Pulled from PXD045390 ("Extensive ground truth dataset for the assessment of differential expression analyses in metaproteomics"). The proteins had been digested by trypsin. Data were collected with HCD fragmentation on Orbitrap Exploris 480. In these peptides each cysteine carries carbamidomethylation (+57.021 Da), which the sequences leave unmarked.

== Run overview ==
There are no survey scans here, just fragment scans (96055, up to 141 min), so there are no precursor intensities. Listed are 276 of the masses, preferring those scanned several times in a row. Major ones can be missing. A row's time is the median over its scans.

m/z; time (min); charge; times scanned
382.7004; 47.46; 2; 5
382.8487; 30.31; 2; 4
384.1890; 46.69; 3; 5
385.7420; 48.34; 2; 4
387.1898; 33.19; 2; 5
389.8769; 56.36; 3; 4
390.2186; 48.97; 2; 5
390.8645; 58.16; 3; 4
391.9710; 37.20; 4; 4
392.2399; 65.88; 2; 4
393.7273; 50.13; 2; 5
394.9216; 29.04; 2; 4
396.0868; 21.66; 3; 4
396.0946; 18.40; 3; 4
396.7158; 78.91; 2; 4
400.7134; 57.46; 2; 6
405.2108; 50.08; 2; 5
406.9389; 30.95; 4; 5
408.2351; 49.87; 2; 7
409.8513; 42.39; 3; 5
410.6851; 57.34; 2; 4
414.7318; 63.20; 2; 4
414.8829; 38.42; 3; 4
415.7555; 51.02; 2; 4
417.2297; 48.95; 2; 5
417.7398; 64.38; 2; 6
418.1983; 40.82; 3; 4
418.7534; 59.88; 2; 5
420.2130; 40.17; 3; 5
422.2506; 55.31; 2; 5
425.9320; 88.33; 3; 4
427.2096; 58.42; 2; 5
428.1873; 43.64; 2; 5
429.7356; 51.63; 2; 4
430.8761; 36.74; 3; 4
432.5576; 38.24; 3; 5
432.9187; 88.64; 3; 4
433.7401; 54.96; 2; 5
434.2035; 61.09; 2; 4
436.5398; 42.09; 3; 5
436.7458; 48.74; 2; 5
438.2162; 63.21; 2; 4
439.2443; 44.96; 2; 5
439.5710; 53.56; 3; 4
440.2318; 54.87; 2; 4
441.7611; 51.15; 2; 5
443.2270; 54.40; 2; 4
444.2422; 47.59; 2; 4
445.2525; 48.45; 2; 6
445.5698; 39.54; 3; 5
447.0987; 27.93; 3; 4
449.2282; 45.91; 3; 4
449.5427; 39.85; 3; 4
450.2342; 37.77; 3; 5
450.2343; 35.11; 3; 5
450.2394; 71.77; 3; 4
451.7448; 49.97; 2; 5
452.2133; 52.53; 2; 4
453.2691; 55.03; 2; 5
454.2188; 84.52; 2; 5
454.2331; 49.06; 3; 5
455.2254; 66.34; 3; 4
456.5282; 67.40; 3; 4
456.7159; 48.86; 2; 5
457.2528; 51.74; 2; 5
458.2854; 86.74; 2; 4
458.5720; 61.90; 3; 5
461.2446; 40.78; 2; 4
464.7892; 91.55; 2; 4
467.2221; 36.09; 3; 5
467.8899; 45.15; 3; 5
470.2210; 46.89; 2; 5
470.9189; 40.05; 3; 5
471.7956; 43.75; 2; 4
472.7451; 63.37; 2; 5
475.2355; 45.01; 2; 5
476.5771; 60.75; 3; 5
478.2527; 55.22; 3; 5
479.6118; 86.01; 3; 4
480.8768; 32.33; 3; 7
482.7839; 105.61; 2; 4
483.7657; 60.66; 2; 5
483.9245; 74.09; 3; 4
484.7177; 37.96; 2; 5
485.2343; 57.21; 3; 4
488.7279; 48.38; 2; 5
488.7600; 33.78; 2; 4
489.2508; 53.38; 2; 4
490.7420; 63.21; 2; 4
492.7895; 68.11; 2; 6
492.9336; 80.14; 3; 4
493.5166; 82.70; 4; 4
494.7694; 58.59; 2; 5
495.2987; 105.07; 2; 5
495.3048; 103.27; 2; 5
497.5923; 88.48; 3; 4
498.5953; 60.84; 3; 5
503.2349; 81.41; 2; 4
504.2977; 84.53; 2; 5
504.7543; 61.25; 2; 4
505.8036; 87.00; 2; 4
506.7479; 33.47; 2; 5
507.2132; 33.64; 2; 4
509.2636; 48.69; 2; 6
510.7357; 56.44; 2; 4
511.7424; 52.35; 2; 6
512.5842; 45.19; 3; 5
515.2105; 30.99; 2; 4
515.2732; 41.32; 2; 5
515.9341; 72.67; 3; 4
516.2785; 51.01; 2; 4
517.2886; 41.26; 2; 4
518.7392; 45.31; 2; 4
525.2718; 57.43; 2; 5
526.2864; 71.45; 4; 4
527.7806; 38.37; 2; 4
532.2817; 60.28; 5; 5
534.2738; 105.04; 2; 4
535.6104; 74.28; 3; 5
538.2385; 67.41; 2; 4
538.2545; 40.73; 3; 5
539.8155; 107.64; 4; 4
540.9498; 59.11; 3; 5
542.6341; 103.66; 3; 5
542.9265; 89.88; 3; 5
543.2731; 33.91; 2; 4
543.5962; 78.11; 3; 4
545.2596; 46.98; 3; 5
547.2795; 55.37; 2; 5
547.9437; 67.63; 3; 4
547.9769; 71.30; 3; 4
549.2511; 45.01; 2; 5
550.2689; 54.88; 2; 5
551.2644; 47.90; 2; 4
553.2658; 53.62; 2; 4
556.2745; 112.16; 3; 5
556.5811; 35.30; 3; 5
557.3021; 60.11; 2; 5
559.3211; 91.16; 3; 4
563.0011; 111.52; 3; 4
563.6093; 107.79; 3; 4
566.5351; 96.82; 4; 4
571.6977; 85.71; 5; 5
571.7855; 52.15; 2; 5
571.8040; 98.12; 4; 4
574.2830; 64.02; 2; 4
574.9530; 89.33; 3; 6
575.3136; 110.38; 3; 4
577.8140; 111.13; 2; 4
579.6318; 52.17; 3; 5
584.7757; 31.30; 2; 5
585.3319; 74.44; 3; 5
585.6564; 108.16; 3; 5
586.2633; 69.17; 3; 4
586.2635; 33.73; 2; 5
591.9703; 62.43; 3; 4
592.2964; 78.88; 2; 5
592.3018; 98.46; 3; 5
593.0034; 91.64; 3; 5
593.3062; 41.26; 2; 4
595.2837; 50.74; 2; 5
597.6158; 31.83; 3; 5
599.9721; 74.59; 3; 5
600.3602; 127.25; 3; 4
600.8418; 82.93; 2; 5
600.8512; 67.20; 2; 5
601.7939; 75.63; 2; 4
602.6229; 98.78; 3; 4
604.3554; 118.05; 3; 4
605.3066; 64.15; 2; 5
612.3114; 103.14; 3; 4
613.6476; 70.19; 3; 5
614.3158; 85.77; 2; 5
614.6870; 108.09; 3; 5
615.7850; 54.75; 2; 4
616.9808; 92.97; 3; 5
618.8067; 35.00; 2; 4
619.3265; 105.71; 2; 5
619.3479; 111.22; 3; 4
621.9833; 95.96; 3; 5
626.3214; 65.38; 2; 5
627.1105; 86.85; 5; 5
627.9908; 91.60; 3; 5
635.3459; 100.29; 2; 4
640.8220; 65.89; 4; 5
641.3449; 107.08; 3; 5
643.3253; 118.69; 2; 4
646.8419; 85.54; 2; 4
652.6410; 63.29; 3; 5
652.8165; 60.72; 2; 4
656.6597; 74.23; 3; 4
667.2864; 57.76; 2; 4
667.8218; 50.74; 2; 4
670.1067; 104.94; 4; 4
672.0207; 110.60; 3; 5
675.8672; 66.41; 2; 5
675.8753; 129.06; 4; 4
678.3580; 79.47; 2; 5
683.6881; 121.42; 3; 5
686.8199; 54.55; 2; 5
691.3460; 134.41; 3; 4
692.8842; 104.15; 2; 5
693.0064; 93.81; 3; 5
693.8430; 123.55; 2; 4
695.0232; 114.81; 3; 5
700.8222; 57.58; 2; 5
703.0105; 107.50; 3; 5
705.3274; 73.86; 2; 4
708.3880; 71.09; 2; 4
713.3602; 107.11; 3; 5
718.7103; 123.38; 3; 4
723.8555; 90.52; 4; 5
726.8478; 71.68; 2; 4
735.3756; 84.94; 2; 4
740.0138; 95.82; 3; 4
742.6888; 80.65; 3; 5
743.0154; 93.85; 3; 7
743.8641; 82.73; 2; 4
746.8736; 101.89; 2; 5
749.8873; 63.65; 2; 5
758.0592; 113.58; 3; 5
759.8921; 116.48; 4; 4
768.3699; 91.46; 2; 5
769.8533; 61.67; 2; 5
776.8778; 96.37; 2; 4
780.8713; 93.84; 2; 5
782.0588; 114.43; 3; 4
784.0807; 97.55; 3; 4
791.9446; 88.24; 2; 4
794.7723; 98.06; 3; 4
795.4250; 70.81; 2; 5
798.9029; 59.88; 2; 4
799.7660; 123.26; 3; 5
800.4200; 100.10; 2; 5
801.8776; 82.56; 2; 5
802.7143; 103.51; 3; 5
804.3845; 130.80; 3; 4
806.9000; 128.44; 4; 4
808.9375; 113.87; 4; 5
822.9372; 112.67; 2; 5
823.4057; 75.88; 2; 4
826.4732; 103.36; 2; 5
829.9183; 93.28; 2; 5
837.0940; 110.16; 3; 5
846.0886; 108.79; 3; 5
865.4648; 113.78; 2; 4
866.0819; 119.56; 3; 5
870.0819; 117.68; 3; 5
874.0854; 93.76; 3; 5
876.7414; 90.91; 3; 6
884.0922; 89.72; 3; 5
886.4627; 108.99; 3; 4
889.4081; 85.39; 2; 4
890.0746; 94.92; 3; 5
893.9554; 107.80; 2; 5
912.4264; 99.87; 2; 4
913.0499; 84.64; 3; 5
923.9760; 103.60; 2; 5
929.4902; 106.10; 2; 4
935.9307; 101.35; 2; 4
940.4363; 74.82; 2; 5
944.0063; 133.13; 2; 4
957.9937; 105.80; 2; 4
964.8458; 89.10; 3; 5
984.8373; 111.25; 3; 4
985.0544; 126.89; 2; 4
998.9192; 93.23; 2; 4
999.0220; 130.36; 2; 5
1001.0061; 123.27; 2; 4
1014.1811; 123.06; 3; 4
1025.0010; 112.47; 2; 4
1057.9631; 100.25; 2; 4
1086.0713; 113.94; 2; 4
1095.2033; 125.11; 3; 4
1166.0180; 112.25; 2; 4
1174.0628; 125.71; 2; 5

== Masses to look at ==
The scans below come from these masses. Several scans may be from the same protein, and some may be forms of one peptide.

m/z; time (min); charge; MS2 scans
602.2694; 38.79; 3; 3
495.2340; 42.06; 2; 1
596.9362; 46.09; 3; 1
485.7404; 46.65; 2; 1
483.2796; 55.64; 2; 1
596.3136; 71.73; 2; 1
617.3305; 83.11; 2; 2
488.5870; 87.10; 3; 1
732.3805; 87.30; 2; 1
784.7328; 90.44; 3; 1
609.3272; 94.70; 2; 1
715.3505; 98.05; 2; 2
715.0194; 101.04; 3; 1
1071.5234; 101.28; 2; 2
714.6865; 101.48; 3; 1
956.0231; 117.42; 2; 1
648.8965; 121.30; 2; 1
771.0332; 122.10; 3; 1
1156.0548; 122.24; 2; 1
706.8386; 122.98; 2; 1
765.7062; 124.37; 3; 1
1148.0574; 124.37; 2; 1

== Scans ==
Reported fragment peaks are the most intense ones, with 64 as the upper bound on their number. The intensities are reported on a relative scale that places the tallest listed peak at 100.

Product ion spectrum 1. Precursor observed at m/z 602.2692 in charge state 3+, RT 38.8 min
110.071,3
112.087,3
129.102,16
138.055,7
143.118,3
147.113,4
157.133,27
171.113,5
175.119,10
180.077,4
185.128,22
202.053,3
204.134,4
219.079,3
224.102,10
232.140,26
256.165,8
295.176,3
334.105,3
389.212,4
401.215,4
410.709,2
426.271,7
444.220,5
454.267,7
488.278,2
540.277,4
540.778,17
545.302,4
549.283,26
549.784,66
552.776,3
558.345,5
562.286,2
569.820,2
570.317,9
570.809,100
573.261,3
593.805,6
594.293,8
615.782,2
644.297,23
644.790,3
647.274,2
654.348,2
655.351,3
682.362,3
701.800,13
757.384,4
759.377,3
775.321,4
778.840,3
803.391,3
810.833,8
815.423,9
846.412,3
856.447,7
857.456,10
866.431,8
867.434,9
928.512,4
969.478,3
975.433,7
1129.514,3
Fragment assignments:
- y1, 147.113
- y2, 204.134
- y4, 389.212
- y5, 488.278
- y6, 545.302
- y7, 682.362
- y10, 969.478
- y11, 1129.514
- y12 2+, 615.782
- y13 2+, 644.297
- y14 2+, 701.800
- y15 2+, 775.321
- y16 2+, 810.833
- b2, 185.128
- b3, 256.165
- y1-H2O, 129.102
- y16-CH4SO 2+, 778.840
- a2, 157.133
- internal AM[+15.9949]D, 334.105
- imm. H, 110.071
Rank 1: ALAM[+15.9949]DGTCTGEHGVGQGK - confident, 99%

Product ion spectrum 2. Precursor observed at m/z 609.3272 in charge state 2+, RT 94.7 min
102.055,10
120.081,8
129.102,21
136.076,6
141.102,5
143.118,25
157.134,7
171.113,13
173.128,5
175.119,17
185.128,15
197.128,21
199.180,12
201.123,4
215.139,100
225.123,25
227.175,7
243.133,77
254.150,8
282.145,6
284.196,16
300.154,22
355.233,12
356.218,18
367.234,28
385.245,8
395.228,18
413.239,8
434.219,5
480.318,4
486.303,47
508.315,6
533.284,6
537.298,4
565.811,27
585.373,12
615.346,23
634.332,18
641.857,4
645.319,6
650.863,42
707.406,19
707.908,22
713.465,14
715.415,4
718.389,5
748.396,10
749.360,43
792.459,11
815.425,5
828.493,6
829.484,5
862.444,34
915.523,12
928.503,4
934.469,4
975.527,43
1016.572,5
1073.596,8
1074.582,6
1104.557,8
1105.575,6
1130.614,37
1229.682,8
Fragment assignments:
- y1, 175.119
- y3, 434.219
- y4, 533.284
- y5, 634.332
- y6, 749.360
- y7, 862.444
- y8, 975.527
- b2, 243.133
- b3, 356.218
- b2-H2O, 225.123
- a2, 215.139
- imm. E, 102.055
Rank 1: IELLDTVQMR - probable, 90%
Apparently also in the isolation window: ELGLIAVGGTSDKVPTLR, 3+, precursor 609.35. Ions: b3 300.154, b4 413.239, y4 486.303, y5 585.373, y6 713.465, y7 828.493, y8 915.523, y9 1016.572, y10 1073.596, y11 1130.614, y12 1229.682

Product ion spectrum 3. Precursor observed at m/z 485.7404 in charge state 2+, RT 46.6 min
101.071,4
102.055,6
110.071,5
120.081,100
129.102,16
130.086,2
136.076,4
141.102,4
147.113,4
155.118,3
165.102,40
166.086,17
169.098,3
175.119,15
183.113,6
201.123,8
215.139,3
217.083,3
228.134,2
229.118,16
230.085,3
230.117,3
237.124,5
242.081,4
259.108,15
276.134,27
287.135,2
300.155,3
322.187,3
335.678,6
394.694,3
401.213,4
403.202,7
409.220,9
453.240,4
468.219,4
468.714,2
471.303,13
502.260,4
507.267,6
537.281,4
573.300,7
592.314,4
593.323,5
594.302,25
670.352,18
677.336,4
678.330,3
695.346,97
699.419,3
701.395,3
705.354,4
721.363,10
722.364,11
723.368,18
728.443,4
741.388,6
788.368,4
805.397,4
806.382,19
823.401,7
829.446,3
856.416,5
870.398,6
Fragment assignments:
- y1, 175.119
- y2, 322.187
- y3, 409.220
- y4, 537.281
- y5, 594.302
- y6, 695.346
- y7, 823.401
- b2, 276.134
- y6-H2O, 677.336
- y6-NH3, 678.330
- y7-H2O, 805.397
- y7-NH3, 806.382
- y7-H2O 2+, 403.202
- b2-NH3, 259.108
- internal QTG, 287.135
- imm. Q, 101.071
- imm. F, 120.081
Rank 1: FQTGQSFR - confident, 99%

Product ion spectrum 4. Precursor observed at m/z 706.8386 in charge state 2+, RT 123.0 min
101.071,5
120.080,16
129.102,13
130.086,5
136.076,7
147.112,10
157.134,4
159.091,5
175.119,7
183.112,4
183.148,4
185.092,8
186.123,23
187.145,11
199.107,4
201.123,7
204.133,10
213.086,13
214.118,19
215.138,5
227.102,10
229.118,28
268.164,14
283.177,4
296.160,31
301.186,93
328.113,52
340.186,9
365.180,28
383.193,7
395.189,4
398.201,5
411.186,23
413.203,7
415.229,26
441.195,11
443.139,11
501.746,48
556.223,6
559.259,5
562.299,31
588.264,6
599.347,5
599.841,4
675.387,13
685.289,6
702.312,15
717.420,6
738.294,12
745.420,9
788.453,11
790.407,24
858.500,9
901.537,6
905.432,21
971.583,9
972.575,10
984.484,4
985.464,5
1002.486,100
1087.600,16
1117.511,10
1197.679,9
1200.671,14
Fragment assignments:
- y1, 147.112
- y2, 204.133
- y3, 301.186
- y4, 415.229
- y5, 562.299
- y6, 675.387
- y7, 790.407
- y8, 905.432
- y9, 1002.486
- y9 2+, 501.746
- y10, 1117.511
- y10 2+, 559.259
- b3, 296.160
- b4, 411.186
- b7, 738.294
- y1-H2O, 129.102
- y1-NH3, 130.086
- y2-H2O, 186.123
- y3-H2O, 283.177
- y4-NH3, 398.201
- y9-H2O, 984.484
- y9-NH3, 985.464
- a3, 268.164
- a4, 383.193
- internal DP-CO, 185.092
- internal LD-CO, 201.123
- internal DP, 213.086
- internal LD, 229.118
- internal DPD, 328.113
- internal LDPD, 441.195
- internal DPDD, 443.139
- internal PDDIF, 588.264
- internal PDDIFN, 702.312
- imm. Q, 101.071
- imm. F, 120.080
Rank 1: [-17.0265]-QALDPDDIFNPGK - confident, 99%
Apparently also in the isolation window: NVIDALAATIDGIK, 2+, precursor 707.40. Ions: b2 214.118, y8 788.453, y9 901.537, y10 972.575, y11 1087.600

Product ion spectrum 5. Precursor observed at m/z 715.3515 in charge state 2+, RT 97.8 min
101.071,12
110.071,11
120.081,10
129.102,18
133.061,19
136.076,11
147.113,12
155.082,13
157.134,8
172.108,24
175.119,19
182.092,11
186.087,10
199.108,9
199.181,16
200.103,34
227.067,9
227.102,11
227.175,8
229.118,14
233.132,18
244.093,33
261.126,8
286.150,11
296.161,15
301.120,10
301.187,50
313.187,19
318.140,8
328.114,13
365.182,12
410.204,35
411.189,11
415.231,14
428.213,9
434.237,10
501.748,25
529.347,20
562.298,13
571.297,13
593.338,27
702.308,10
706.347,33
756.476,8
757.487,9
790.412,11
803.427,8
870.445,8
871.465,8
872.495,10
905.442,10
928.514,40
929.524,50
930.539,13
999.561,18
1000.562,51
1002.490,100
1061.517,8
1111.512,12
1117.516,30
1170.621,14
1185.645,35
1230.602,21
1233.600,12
Relative to scan 4, the neutral mass is about 17.03 Da heavier. Recurring here: scan 4's y3, y4, y5, y7, y8, y9, y9 2+ and y10. Moved by the same mass: that scan's b3 to 313.187, b4 to 428.213.
Fragment assignments:
- y1, 147.113
- y3, 301.187
- y4, 415.231
- y5, 562.298
- y7, 790.412
- y8, 905.442
- y9, 1002.490
- y9 2+, 501.748
- y10, 1117.516
- y11, 1230.602
- b2, 200.103
- b3, 313.187
- b4, 428.213
- y1-H2O, 129.102
- b2-H2O, 182.092
- b3-NH3, 296.161
- b4-H2O, 410.204
- b4-NH3, 411.189
- b10-H2O, 1111.512
- a1, 101.071
- a2, 172.108
- precursor-H2O 2+, 706.347
- internal PG, 155.082
- internal LD, 229.118
- internal DPD, 328.114
- internal PDDIFN, 702.308
- imm. F, 120.081
Rank 1: QALDPDDIFNPGK - confident, 99%

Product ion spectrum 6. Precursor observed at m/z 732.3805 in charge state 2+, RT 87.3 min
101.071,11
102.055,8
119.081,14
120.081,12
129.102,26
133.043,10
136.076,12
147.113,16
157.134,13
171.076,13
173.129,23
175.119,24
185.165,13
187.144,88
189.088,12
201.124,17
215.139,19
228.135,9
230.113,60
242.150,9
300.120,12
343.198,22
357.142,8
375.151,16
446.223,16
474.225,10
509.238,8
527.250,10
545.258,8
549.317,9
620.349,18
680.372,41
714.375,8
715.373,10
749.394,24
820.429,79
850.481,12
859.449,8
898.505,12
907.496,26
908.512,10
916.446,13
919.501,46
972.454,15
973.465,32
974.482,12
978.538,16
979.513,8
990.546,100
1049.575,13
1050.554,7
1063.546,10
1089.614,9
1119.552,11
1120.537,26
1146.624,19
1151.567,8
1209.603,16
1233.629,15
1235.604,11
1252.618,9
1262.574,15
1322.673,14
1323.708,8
Fragment assignments:
- y1, 175.119
- y4, 549.317
- y5, 620.349
- y6, 749.394
- y7, 820.429
- y8, 919.501
- y9, 990.546
- y10, 1089.614
- y11, 1146.624
- b2, 189.088
- b4, 375.151
- b5, 474.225
- b6, 545.258
- b8, 715.373
- b2-H2O, 171.076
- b3-H2O, 300.120
- b4-H2O, 357.142
- b6-H2O, 527.250
- a5, 446.223
- internal GVA, 228.135
- internal AVA, 242.150
- imm. Q, 101.071
- imm. E, 102.055
- imm. F, 120.081
Rank 1: STEGVAVAEAFVQR - confident, 99%
Apparently also in the isolation window: TIGGENTTVLCAAGGLPGELHK, 3+, precursor 732.38. Ions: y1 147.113, b2 215.139, y6 680.372, y8 850.481, y9 907.496, y10 978.538, y11 1049.575, y12 1209.603

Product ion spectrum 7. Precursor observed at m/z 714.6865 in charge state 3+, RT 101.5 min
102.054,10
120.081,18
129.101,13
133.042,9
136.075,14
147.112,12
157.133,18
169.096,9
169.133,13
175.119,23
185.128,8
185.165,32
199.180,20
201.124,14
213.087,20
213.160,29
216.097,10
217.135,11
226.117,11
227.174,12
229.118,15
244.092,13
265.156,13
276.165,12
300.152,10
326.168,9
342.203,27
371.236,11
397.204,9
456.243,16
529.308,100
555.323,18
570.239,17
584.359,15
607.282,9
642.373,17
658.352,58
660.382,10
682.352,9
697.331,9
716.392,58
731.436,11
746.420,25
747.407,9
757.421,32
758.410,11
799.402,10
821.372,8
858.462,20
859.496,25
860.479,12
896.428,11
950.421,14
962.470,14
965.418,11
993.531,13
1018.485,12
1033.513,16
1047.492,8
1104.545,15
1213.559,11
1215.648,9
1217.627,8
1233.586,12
Fragment assignments:
- y1, 175.119
- y2, 276.165
- y5, 529.308
- y5 2+, 265.156
- y6, 658.352
- y7, 757.421
- y8, 858.462
- y9, 1018.485
- b2, 213.160
- b3, 342.203
- b5, 555.323
- b8, 896.428
- a2, 185.165
- internal VEP, 326.168
- internal LEVN, 456.243
- internal PEDLD, 570.239
- imm. E, 102.054
- imm. C(cam), 133.042
Rank 1: VLEVNPEDLDCTVEPGVTR - possible, 50%; or VIEVNPEDLDCTVEPGVTR - possible, 50%
These differ only by I and L, which have the same mass.

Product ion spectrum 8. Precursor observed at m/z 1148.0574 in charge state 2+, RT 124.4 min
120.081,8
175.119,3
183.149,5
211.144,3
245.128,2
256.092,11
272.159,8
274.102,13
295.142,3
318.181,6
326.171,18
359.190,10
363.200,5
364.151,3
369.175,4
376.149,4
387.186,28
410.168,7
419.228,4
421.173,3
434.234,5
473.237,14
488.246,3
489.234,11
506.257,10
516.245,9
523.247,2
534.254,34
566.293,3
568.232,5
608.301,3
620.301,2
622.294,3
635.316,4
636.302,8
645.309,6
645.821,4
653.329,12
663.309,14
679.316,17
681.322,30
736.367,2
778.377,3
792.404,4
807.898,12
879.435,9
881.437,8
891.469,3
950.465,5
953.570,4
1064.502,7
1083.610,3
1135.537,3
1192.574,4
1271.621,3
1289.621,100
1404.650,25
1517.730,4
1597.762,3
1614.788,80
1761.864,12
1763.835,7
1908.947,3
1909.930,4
Fragment assignments:
- y1, 175.119
- y3, 363.200
- y4, 434.234
- y6, 622.294
- y7, 679.316
- y8, 792.404
- y9, 879.435
- y10, 950.465
- y11, 1064.502
- y12, 1135.537
- y13, 1192.574
- y14, 1289.621
- y14 2+, 645.309
- y15, 1404.650
- y16, 1517.730
- y17, 1614.788
- y17 2+, 807.898
- y18, 1761.864
- y18 2+, 881.437
- y19, 1908.947
- b3, 274.102
- b4, 387.186
- b5, 534.254
- b6, 681.322
- b7, 778.377
- b8, 891.469
- y14-H2O, 1271.621
- y14-H2O 2+, 636.302
- y17-NH3, 1597.762
- b3-H2O, 256.092
- b4-H2O, 369.175
- b5-H2O, 516.245
- b6-H2O, 663.309
- a4, 359.190
- a5, 506.257
- a6, 653.329
- internal PI-CO, 183.149
- internal PI, 211.144
- internal FP, 245.128
- internal TGL, 272.159
- internal FF, 295.142
- internal GLF, 318.181
- internal PID, 326.171
- internal TGLF, 419.228
- internal FPID, 473.237
- imm. F, 120.081
Rank 1: DTGLFFPIDPGANASIGGMASTR - confident, 99%

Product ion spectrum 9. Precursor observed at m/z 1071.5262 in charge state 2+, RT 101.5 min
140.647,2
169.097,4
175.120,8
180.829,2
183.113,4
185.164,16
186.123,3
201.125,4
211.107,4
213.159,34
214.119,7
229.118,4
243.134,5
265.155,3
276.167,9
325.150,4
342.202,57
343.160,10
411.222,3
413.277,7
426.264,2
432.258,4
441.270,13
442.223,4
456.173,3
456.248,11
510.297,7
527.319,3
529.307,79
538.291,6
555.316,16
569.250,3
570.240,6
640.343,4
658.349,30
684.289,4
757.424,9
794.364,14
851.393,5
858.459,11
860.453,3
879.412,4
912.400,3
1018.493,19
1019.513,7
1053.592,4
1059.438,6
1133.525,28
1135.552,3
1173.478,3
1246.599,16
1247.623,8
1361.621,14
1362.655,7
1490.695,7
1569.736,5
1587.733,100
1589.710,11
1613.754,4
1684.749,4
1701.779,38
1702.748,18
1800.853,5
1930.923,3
Fragment assignments:
- y1, 175.120
- y2, 276.167
- y4, 432.258
- y5, 529.307
- y6, 658.349
- y7, 757.424
- y8, 858.459
- y9, 1018.493
- y10, 1133.525
- y11, 1246.599
- y12, 1361.621
- y13, 1490.695
- y14, 1587.733
- y14 2+, 794.364
- y15, 1701.779
- y15 2+, 851.393
- y16, 1800.853
- b2, 213.159
- b3, 342.202
- b4, 441.270
- b5, 555.316
- b14, 1613.754
- y6-H2O, 640.343
- y14-H2O, 1569.736
- y15-NH3, 1684.749
- b5-NH3, 538.291
- b8-NH3, 879.412
- a2, 185.164
- a4, 413.277
- a5, 527.319
- internal TV-H2O, 183.113
- internal VN-CO, 186.123
- internal TV, 201.125
- internal EV-H2O, 211.107
- internal VN, 214.119
- internal EV, 229.118
- internal LE, 243.134
- internal EVN-H2O, 325.150
- internal EVN, 343.160
- internal NPED, 456.173
- internal LEVN, 456.248
- internal PEDLD, 570.240
Rank 1: VLEVNPEDLDCTVEPGVTR - possible, 50%; or VIEVNPEDLDCTVEPGVTR - possible, 50%
These differ only by I and L, which have the same mass.

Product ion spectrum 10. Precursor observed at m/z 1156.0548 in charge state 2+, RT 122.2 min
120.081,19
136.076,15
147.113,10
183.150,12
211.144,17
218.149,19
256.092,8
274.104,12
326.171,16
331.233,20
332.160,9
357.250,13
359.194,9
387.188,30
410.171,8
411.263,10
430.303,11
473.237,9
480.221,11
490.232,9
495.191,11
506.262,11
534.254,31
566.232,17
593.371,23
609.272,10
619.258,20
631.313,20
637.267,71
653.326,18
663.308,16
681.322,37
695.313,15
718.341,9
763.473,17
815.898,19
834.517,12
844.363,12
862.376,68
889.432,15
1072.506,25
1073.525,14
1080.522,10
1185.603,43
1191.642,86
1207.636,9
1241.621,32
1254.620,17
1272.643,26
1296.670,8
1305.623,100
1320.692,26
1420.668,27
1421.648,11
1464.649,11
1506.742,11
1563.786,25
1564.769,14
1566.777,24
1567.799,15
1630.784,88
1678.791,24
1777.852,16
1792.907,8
Compared with scan 8, this peptide measures about 15.99 Da heavier. Recurring here: scan 8's b3, b4, b5 and b6. Shifted by that mass, divided by the ion's charge: scan 8's y7 to 695.313, y14 to 1305.623, y15 to 1420.668, y17 to 1630.784, y17 2+ to 815.898.
Fragment assignments:
- y7, 695.313
- y11, 1080.522
- y14, 1305.623
- y15, 1420.668
- y17, 1630.784
- y17 2+, 815.898
- y18, 1777.852
- y18 2+, 889.432
- b3, 274.104
- b4, 387.188
- b5, 534.254
- b6, 681.322
- y7-CH4SO, 631.313
- y14-CH4SO, 1241.621
- b3-H2O, 256.092
- b6-H2O, 663.308
- a4, 359.194
- a5, 506.262
- a6, 653.326
- internal PID, 326.171
- internal FPID, 473.237
- imm. F, 120.081
Rank 1: DTGLFFPIDPGANASIGGM[+15.9949]ASTR - probable, 90%

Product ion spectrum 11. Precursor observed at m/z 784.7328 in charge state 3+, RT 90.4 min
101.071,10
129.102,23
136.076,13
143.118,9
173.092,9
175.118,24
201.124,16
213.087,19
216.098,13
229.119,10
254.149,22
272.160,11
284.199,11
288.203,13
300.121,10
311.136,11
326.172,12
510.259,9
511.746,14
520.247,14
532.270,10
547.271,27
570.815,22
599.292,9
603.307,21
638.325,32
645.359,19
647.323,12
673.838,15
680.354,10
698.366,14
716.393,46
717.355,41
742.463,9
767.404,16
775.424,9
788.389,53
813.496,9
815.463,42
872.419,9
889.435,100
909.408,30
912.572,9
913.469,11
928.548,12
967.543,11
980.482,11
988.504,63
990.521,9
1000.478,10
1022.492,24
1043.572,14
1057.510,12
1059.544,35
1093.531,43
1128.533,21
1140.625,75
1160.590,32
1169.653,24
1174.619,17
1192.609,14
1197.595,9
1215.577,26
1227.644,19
Fragment assignments:
- y1, 175.118
- y2, 288.203
- y5, 603.307
- y6, 717.355
- y7, 788.389
- y8, 889.435
- y9, 988.504
- y10, 1059.544
- y11, 1160.590
- b8, 909.408
- b9, 1022.492
- b9 2+, 511.746
- b10, 1093.531
- b10 2+, 547.271
- b11, 1192.609
- b12 2+, 647.323
- y8-NH3, 872.419
- b12-H2O 2+, 638.325
- b13-H2O 2+, 673.838
- internal TA, 173.092
- internal VT, 201.124
- internal AVT-H2O, 254.149
- internal AVT, 272.160
- internal VLA, 284.199
- imm. Y, 136.076
Rank 1: YGTMKDNVLAVTAVTANGEEIR - confident, 99%

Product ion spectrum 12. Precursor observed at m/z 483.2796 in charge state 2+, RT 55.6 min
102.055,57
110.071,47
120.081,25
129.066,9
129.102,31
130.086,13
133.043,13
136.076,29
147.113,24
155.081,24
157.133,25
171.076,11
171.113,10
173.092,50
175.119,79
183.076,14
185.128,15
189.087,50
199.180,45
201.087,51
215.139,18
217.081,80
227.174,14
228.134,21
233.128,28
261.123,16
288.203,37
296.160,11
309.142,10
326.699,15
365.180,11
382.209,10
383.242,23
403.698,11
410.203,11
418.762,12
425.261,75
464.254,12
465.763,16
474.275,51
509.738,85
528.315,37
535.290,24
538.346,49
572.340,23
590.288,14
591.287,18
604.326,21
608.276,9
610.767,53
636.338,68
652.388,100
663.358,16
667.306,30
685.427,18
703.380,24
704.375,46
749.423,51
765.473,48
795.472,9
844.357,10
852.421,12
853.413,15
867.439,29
Fragment assignments:
- y1, 175.119
- y2, 288.203
- y3, 425.261
- y4, 538.346
- y5, 652.388
- y5 2+, 326.699
- y6, 765.473
- y6 2+, 383.242
- y7 2+, 418.762
- b2, 201.087
- b2-H2O, 183.076
- b3-H2O, 296.160
- b4-H2O, 410.203
- a1, 102.055
- a2, 173.092
- precursor-H2O 2+, 474.275
- imm. H, 110.071
Rank 1: EALNIHLR - confident, 99%
Apparently also in the isolation window: SEITAAM[+15.9949]VK, 2+, precursor 483.25. Ions: y1 147.113, b2 217.081, y4 464.254, y5 535.290, y6 636.338, y7 749.423

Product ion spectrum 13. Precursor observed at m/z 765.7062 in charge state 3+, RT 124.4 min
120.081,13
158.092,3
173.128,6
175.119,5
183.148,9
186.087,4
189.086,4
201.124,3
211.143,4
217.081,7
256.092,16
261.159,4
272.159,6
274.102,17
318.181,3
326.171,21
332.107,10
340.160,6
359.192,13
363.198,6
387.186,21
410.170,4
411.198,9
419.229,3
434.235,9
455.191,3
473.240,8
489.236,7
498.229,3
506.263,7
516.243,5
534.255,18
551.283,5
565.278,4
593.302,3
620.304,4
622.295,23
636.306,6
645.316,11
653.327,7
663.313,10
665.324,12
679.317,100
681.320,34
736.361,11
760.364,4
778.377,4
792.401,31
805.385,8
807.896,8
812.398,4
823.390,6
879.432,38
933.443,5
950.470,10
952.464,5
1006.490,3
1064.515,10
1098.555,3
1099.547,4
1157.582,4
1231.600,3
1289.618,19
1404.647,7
The same neutral mass as scan 8, at another charge and at about the same time. Shared peaks include scan 8's y8, y9, y10, y11, y14, y14 2+, y15 and y17 2+.
Fragment assignments:
- y1, 175.119
- y3, 363.198
- y4, 434.235
- y5, 565.278
- y6, 622.295
- y7, 679.317
- y7 2+, 340.160
- y8, 792.401
- y9, 879.432
- y10, 950.470
- y11, 1064.515
- y14, 1289.618
- y14 2+, 645.316
- y15, 1404.647
- y17 2+, 807.896
- b2, 217.081
- b3, 274.102
- b4, 387.186
- b5, 534.255
- b6, 681.320
- b7, 778.377
- b9, 1006.490
- b12, 1231.600
- y1-NH3, 158.092
- y10-NH3, 933.443
- y14-H2O 2+, 636.306
- b3-H2O, 256.092
- b5-H2O, 516.243
- b6-H2O, 663.313
- b7-H2O, 760.364
- a2, 189.086
- a4, 359.192
- a5, 506.263
- a6, 653.327
- internal SI-CO, 173.128
- internal PI-CO, 183.148
- internal AN, 186.087
- internal SI, 201.124
- internal PI, 211.143
- internal LF, 261.159
- internal TGL, 272.159
- internal GLF, 318.181
- internal PID, 326.171
- internal PGANA, 411.198
- internal TGLF, 419.229
- internal FPID, 473.240
- internal PGANAS, 498.229
- internal PIDPGA, 551.283
- imm. F, 120.081
Rank 1: DTGLFFPIDPGANASIGGMASTR - confident, 99%

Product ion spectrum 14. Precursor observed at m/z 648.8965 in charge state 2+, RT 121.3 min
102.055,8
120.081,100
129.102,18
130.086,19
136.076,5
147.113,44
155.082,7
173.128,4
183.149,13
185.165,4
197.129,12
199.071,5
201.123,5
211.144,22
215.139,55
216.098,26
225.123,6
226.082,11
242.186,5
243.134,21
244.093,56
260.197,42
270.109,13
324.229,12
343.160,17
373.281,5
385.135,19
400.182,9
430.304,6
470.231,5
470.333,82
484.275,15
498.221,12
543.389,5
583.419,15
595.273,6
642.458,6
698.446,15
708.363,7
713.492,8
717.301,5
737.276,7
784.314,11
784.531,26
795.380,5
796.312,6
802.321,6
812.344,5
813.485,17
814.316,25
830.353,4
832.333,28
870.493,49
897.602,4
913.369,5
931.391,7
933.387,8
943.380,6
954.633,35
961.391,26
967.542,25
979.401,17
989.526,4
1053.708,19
Fragment assignments:
- y1, 147.113
- y2, 260.197
- y3, 373.281
- y4, 430.304
- y5, 543.389
- y6, 642.458
- y7, 713.492
- y8, 784.531
- y9, 897.602
- y10, 954.633
- y11, 1053.708
- b2, 244.093
- b3, 343.160
- b4, 400.182
- y1-H2O, 129.102
- y1-NH3, 130.086
- y2-H2O, 242.186
- b2-H2O, 226.082
- a2, 216.098
- imm. E, 102.055
Rank 1: NEVGIAAVLGILK - confident, 99%

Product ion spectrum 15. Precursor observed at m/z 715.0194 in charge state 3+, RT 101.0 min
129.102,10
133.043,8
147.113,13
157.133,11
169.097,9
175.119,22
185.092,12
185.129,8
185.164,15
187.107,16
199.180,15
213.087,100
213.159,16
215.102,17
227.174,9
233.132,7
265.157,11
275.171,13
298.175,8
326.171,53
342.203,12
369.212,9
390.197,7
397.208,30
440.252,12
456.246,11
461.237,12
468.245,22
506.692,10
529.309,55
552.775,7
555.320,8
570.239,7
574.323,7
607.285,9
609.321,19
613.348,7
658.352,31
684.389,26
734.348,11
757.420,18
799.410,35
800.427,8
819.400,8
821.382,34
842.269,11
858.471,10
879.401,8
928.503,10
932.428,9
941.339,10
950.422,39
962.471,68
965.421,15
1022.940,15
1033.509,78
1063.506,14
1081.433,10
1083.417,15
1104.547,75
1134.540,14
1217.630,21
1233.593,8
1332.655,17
Fragment assignments:
- y1, 175.119
- y5, 529.309
- y5 2+, 265.157
- y6, 658.352
- y7, 757.420
- y8, 858.471
- b2, 213.159
- b3, 342.203
- b5, 555.320
- b8-NH3, 879.401
- a2, 185.164
- imm. C(cam), 133.043
Rank 1: VLEVNPEDLDCTVEPGVTR picked at isotope +1 - possible, 45%; or VIEVNPEDLDCTVEPGVTR picked at isotope +1 - possible, 45%
These differ only by I and L, which have the same mass.

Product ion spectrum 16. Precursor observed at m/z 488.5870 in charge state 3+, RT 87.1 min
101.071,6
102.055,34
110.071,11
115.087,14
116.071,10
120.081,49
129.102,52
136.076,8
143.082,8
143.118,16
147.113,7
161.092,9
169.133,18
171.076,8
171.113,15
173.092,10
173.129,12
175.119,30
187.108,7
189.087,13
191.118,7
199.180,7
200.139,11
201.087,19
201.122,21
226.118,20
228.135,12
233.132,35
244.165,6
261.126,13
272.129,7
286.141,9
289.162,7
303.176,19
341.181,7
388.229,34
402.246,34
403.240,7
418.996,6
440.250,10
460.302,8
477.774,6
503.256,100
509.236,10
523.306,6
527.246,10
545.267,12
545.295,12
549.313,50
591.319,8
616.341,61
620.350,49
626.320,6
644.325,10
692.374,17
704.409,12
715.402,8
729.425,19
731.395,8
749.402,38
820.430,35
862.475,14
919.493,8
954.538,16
The same neutral mass as scan 6, in a different charge state and at about the same time. Recurring here: scan 6's b2, y1, y4, y5, y7 and y8.
Fragment assignments:
- y1, 175.119
- y2, 303.176
- y3, 402.246
- y4, 549.313
- y5, 620.350
- y7, 820.430
- y8, 919.493
- b2, 189.087
- b7, 644.325
- b2-H2O, 171.076
- b6-H2O, 527.246
- a2, 161.092
- internal GVA, 228.135
- internal EGV, 286.141
- imm. Q, 101.071
- imm. E, 102.055
- imm. F, 120.081
Rank 1: STEGVAVAEAFVQR - confident, 99%
Apparently also in the isolation window: M[+15.9949]LGLKPDKVPQLLDVNR, 4+, precursor 488.78. Ions: b2 261.126, y2 289.162, y3 388.229, y4 503.256, y5 616.341, y6 729.425, y8 954.538

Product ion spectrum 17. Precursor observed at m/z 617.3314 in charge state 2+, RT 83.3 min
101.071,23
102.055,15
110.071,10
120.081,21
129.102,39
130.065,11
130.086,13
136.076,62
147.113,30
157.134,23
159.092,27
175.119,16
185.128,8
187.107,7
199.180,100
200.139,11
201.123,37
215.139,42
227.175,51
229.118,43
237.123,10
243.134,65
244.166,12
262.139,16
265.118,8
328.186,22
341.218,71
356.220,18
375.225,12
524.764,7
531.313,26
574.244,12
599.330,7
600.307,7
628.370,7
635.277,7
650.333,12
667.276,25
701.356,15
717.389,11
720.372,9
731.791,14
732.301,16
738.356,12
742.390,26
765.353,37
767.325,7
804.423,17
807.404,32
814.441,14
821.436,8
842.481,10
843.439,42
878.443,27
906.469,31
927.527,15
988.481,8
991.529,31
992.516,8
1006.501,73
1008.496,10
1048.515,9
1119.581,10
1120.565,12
Compared with scan 2, the neutral mass is about 16.01 Da heavier. Recurring here: that scan's b2, b3 and y1. Moved by the same mass: that scan's y5 to 650.333, y6 to 765.353, y7 to 878.443, y8 to 991.529.
Fragment assignments:
- y1, 175.119
- y5, 650.333
- y6, 765.353
- y7, 878.443
- y8, 991.529
- y9, 1120.565
- b2, 243.134
- b3, 356.220
- y6-CH4SO, 701.356
- y7-CH4SO, 814.441
- y8-CH4SO, 927.527
- a2, 215.139
- imm. Q, 101.071
- imm. E, 102.055
Rank 1: IELLDTVQM[+15.9949]R - confident, 99%

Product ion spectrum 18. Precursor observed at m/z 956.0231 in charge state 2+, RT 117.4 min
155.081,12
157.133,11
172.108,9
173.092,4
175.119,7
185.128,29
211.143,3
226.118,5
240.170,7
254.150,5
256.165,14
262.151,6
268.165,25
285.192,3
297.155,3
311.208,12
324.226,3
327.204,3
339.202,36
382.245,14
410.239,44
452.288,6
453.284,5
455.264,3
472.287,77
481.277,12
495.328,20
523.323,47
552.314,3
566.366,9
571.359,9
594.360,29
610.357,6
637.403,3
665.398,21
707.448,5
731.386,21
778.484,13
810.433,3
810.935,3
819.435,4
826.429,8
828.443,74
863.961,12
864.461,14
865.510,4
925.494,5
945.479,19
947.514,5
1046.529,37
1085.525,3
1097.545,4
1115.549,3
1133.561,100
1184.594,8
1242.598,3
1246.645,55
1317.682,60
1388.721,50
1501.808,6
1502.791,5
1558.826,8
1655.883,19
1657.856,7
Fragment assignments:
- y1, 175.119
- y2, 262.151
- y4, 472.287
- y5, 571.359
- y6, 731.386
- y8, 945.479
- y9, 1046.529
- y10, 1133.561
- y11, 1246.645
- y12, 1317.682
- y13, 1388.721
- y14, 1501.808
- y15, 1558.826
- y16, 1655.883
- y16 2+, 828.443
- y17 2+, 863.961
- b2, 185.128
- b3, 256.165
- b5, 410.239
- b6, 523.323
- b7, 594.360
- b8, 665.398
- b9, 778.484
- b10, 865.510
- y4-NH3, 455.264
- y10-H2O, 1115.549
- y16-H2O 2+, 819.435
- a2, 157.133
- a5, 382.245
- a6, 495.328
- a7, 566.366
- a8, 637.403
- precursor-NH3 2+, 947.514
- internal PG, 155.081
- internal PI, 211.143
- internal APG, 226.118
- internal PGL, 268.165
- internal LAPG, 339.202
- y17 2+ 13C, 864.461
Rank 1: ALAPGLAALSTDVCVPISR - confident, 99%

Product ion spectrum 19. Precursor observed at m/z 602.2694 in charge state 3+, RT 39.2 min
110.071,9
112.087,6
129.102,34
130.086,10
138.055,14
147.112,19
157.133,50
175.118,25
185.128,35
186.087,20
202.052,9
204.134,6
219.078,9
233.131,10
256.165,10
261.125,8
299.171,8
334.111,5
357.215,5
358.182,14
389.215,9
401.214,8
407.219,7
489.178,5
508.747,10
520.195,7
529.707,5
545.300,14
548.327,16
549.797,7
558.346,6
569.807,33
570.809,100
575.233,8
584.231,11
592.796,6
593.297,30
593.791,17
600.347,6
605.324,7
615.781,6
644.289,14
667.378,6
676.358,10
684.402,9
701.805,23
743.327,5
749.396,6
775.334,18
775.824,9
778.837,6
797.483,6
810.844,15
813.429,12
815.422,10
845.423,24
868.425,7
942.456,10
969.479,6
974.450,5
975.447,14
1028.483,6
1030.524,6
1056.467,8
The same precursor as scan 1 and at about the same time. Recurring here: scan 1's y4, y6, y10, y12 2+, y13 2+, y14 2+, y15 2+ and y16 2+.
Fragment assignments:
- y1, 147.112
- y2, 204.134
- y4, 389.215
- y6, 545.300
- y9, 868.425
- y10, 969.479
- y12 2+, 615.781
- y13 2+, 644.289
- y14 2+, 701.805
- y15 2+, 775.334
- y16 2+, 810.844
- b2, 185.128
- b3, 256.165
- y1-H2O, 129.102
- y1-NH3, 130.086
- y15-CH4SO 2+, 743.327
- y16-CH4SO 2+, 778.837
- a2, 157.133
- imm. H, 110.071
Rank 1: ALAM[+15.9949]DGTCTGEHGVGQGK - confident, 99%

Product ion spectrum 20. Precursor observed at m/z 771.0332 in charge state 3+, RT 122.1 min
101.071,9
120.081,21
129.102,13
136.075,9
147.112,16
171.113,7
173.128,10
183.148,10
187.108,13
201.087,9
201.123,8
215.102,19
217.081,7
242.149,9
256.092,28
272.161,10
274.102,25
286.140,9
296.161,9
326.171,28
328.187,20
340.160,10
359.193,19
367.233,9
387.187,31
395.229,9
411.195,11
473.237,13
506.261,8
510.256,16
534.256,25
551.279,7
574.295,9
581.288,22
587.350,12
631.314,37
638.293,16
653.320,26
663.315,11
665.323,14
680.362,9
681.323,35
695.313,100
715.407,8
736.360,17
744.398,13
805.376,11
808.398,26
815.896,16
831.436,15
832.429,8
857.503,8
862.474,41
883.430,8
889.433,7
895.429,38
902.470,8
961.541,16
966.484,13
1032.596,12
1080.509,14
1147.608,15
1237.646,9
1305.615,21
The same neutral mass as scan 10, in a different charge state and at about the same time. Recurring here: scan 10's b4, b5, b6, y7, y11, y14, y17 2+ and y18 2+.
Fragment assignments:
- y6, 638.293
- y7, 695.313
- y8, 808.398
- y9, 895.429
- y11, 1080.509
- y14, 1305.615
- y14 2+, 653.320
- y17 2+, 815.896
- y18 2+, 889.433
- b2, 217.081
- b3, 274.102
- b4, 387.187
- b5, 534.256
- b6, 681.323
- y6-CH4SO, 574.295
- y7-CH4SO, 631.314
- y8-CH4SO, 744.398
- y9-CH4SO, 831.436
- y10-CH4SO, 902.470
- b3-H2O, 256.092
- b6-H2O, 663.315
- a4, 359.193
- a5, 506.261
- internal GL, 171.113
- internal SI-CO, 173.128
- internal SI, 201.123
- internal TGL, 272.161
- internal PID, 326.171
- internal PGAN, 340.160
- internal PGANA, 411.195
- internal FPID, 473.237
- internal PIDPGA, 551.279
- imm. F, 120.081
Rank 1: DTGLFFPIDPGANASIGGM[+15.9949]ASTR - probable, 90%

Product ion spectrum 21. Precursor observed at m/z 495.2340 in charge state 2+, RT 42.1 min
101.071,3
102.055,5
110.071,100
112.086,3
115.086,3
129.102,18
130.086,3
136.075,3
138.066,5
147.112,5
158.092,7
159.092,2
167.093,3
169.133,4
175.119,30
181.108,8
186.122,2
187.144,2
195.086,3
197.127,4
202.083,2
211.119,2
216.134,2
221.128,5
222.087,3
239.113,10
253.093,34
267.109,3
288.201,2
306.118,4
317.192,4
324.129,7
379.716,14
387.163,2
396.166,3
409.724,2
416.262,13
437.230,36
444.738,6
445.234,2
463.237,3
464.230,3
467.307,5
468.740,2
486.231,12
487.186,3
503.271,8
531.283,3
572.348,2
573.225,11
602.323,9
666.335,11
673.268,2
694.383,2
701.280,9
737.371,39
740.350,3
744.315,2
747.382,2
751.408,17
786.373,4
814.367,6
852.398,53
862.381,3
Fragment assignments:
- y1, 175.119
- y3, 317.192
- y4, 503.271
- y5, 666.335
- y6, 737.371
- y7, 852.398
- b2, 253.093
- b3, 324.129
- b5, 673.268
- b6, 744.315
- y1-NH3, 158.092
- b3-H2O, 306.118
- precursor-H2O 2+, 486.231
- imm. H, 110.071
- imm. R-NH3, 112.086
- imm. Y, 136.075
- imm. W, 159.092
Rank 1: HDAYWAAR - confident, 99%

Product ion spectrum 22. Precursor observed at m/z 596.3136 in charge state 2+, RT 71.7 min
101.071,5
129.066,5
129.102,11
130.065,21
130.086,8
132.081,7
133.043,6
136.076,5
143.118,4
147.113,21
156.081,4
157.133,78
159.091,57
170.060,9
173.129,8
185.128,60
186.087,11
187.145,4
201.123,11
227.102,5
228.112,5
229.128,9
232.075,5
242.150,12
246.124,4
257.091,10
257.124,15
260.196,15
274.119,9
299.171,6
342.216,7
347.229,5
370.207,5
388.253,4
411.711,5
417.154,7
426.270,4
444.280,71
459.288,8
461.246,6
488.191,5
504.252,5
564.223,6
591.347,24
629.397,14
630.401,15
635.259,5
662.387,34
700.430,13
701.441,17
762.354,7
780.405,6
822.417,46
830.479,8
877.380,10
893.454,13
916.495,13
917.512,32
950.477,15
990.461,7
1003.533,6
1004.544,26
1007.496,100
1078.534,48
Fragment assignments:
- y1, 147.113
- y2, 260.196
- y3, 347.229
- y4, 444.280
- y5, 591.347
- y6, 662.387
- y7, 822.417
- y7 2+, 411.711
- y8, 893.454
- y9, 950.477
- y10, 1007.496
- y10 2+, 504.252
- y11, 1078.534
- b2, 185.128
- b3, 242.150
- b4, 299.171
- b5, 370.207
- y1-H2O, 129.102
- y1-NH3, 130.086
- y4-H2O, 426.270
- y10-NH3, 990.461
- a2, 157.133
- a5, 342.216
- internal AG-CO, 101.071
- internal AG, 129.066
- internal SI-CO, 173.129
- internal AGG, 186.087
- internal SI, 201.123
- internal AC, 232.075
- internal AGGA, 257.124
- imm. C(cam), 133.043
Rank 1: IAGGACAFPSIK - confident, 99%

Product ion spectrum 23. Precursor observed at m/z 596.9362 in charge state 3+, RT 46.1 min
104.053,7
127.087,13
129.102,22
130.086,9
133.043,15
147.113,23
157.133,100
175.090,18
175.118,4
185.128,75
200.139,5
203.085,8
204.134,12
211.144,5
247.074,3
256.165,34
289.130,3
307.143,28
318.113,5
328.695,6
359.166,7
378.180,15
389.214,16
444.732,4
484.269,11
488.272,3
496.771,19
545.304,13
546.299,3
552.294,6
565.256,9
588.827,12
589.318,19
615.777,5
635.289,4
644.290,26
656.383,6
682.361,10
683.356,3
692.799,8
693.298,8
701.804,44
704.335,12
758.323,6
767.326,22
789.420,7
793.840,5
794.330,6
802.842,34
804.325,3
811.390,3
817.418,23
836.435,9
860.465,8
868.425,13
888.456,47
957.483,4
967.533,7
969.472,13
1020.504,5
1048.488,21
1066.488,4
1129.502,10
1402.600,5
Against scan 1, this peptide measures about 16.00 Da lighter. Shared peaks include scan 1's y4, y6, y7, y10, y11, y12 2+, y13 2+ and y14 2+. Moved by the same mass, divided by the ion's charge: scan 1's y15 2+ to 767.326, y16 2+ to 802.842.
Fragment assignments:
- y1, 147.113
- y2, 204.134
- y4, 389.214
- y6, 545.304
- y7, 682.361
- y9, 868.425
- y10, 969.472
- y11, 1129.502
- y11 2+, 565.256
- y12 2+, 615.777
- y13 2+, 644.290
- y14, 1402.600
- y14 2+, 701.804
- y15 2+, 767.326
- y16 2+, 802.842
- b2, 185.128
- b3, 256.165
- y1-H2O, 129.102
- y1-NH3, 130.086
- y13-H2O 2+, 635.289
- y14-H2O 2+, 692.799
- y15-H2O 2+, 758.323
- y16-H2O 2+, 793.840
- y16-NH3 2+, 794.330
- a2, 157.133
- internal AM-CO, 175.090
- internal AM, 203.085
- internal MD, 247.074
- internal AMD, 318.113
- imm. M, 104.053
- imm. C(cam), 133.043
- y14-H2O 2+ 13C, 693.298
Rank 1: ALAMDGTCTGEHGVGQGK - confident, 99%
Apparently also in the isolation window: SDRPTFIACK, 2+, precursor 597.80. Ions: y2 307.143, b3 359.166, y3 378.180, b6 704.335, b7 817.418, y7 836.435, b8 888.456, b9 1048.488

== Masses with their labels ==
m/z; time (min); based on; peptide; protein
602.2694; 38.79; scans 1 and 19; ALAM[+15.9949]DGTCTGEHGVGQGK; D-lactate dehydrogenase (cytochrome) (Q1ME77)
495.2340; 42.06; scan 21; HDAYWAAR; D-lactate dehydrogenase (cytochrome) (Q1ME77)
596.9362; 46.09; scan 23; ALAMDGTCTGEHGVGQGK; D-lactate dehydrogenase (cytochrome) (Q1ME77)
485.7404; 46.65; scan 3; FQTGQSFR; D-lactate dehydrogenase (cytochrome) (Q1ME77)
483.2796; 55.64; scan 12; EALNIHLR; D-lactate dehydrogenase (cytochrome) (Q1ME77)
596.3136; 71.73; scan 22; IAGGACAFPSIK; D-lactate dehydrogenase (cytochrome) (Q1ME77)
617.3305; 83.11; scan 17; IELLDTVQM[+15.9949]R; D-lactate dehydrogenase (cytochrome) (Q1ME77)
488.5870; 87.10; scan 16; STEGVAVAEAFVQR; D-lactate dehydrogenase (cytochrome) (Q1ME77)
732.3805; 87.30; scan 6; STEGVAVAEAFVQR; D-lactate dehydrogenase (cytochrome) (Q1ME77)
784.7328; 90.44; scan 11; YGTMKDNVLAVTAVTANGEEIR; D-lactate dehydrogenase (cytochrome) (Q1ME77)
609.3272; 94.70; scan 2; IELLDTVQMR; D-lactate dehydrogenase (cytochrome) (Q1ME77)
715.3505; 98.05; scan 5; QALDPDDIFNPGK; D-lactate dehydrogenase (cytochrome) (Q1ME77)
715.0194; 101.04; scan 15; VLEVNPEDLDCTVEPGVTR picked at isotope +1 (I or L uncertain); D-lactate dehydrogenase (cytochrome) (Q1ME77)
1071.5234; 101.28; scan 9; VLEVNPEDLDCTVEPGVTR (I or L uncertain); D-lactate dehydrogenase (cytochrome) (Q1ME77)
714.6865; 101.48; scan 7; VLEVNPEDLDCTVEPGVTR (I or L uncertain); D-lactate dehydrogenase (cytochrome) (Q1ME77)
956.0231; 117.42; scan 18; ALAPGLAALSTDVCVPISR; D-lactate dehydrogenase (cytochrome) (Q1ME77)
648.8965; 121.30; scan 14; NEVGIAAVLGILK; D-lactate dehydrogenase (cytochrome) (Q1ME77)
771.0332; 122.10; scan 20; DTGLFFPIDPGANASIGGM[+15.9949]ASTR; D-lactate dehydrogenase (cytochrome) (Q1ME77)
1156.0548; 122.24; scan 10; DTGLFFPIDPGANASIGGM[+15.9949]ASTR; D-lactate dehydrogenase (cytochrome) (Q1ME77)
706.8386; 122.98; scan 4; [-17.0265]-QALDPDDIFNPGK; D-lactate dehydrogenase (cytochrome) (Q1ME77)
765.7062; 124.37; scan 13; DTGLFFPIDPGANASIGGMASTR; D-lactate dehydrogenase (cytochrome) (Q1ME77)
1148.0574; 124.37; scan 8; DTGLFFPIDPGANASIGGMASTR; D-lactate dehydrogenase (cytochrome) (Q1ME77)

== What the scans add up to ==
- Scans 1, 2, 3, 4, 5, 6, 7, 8, 9, 10, 11, 12, 13, 14, 15, 16, 17, 18, 19, 20, 21, 22 and 23: 13 peptides of D-lactate dehydrogenase (cytochrome) (RL3261, Q1ME77, Rhizobium johnstonii). These scans cover residues 12-24, 31-38, 109-158, 167-188, 230-241, 260-269, 332-358, 398-411, 416-433 and 453-465 of its 470 residues.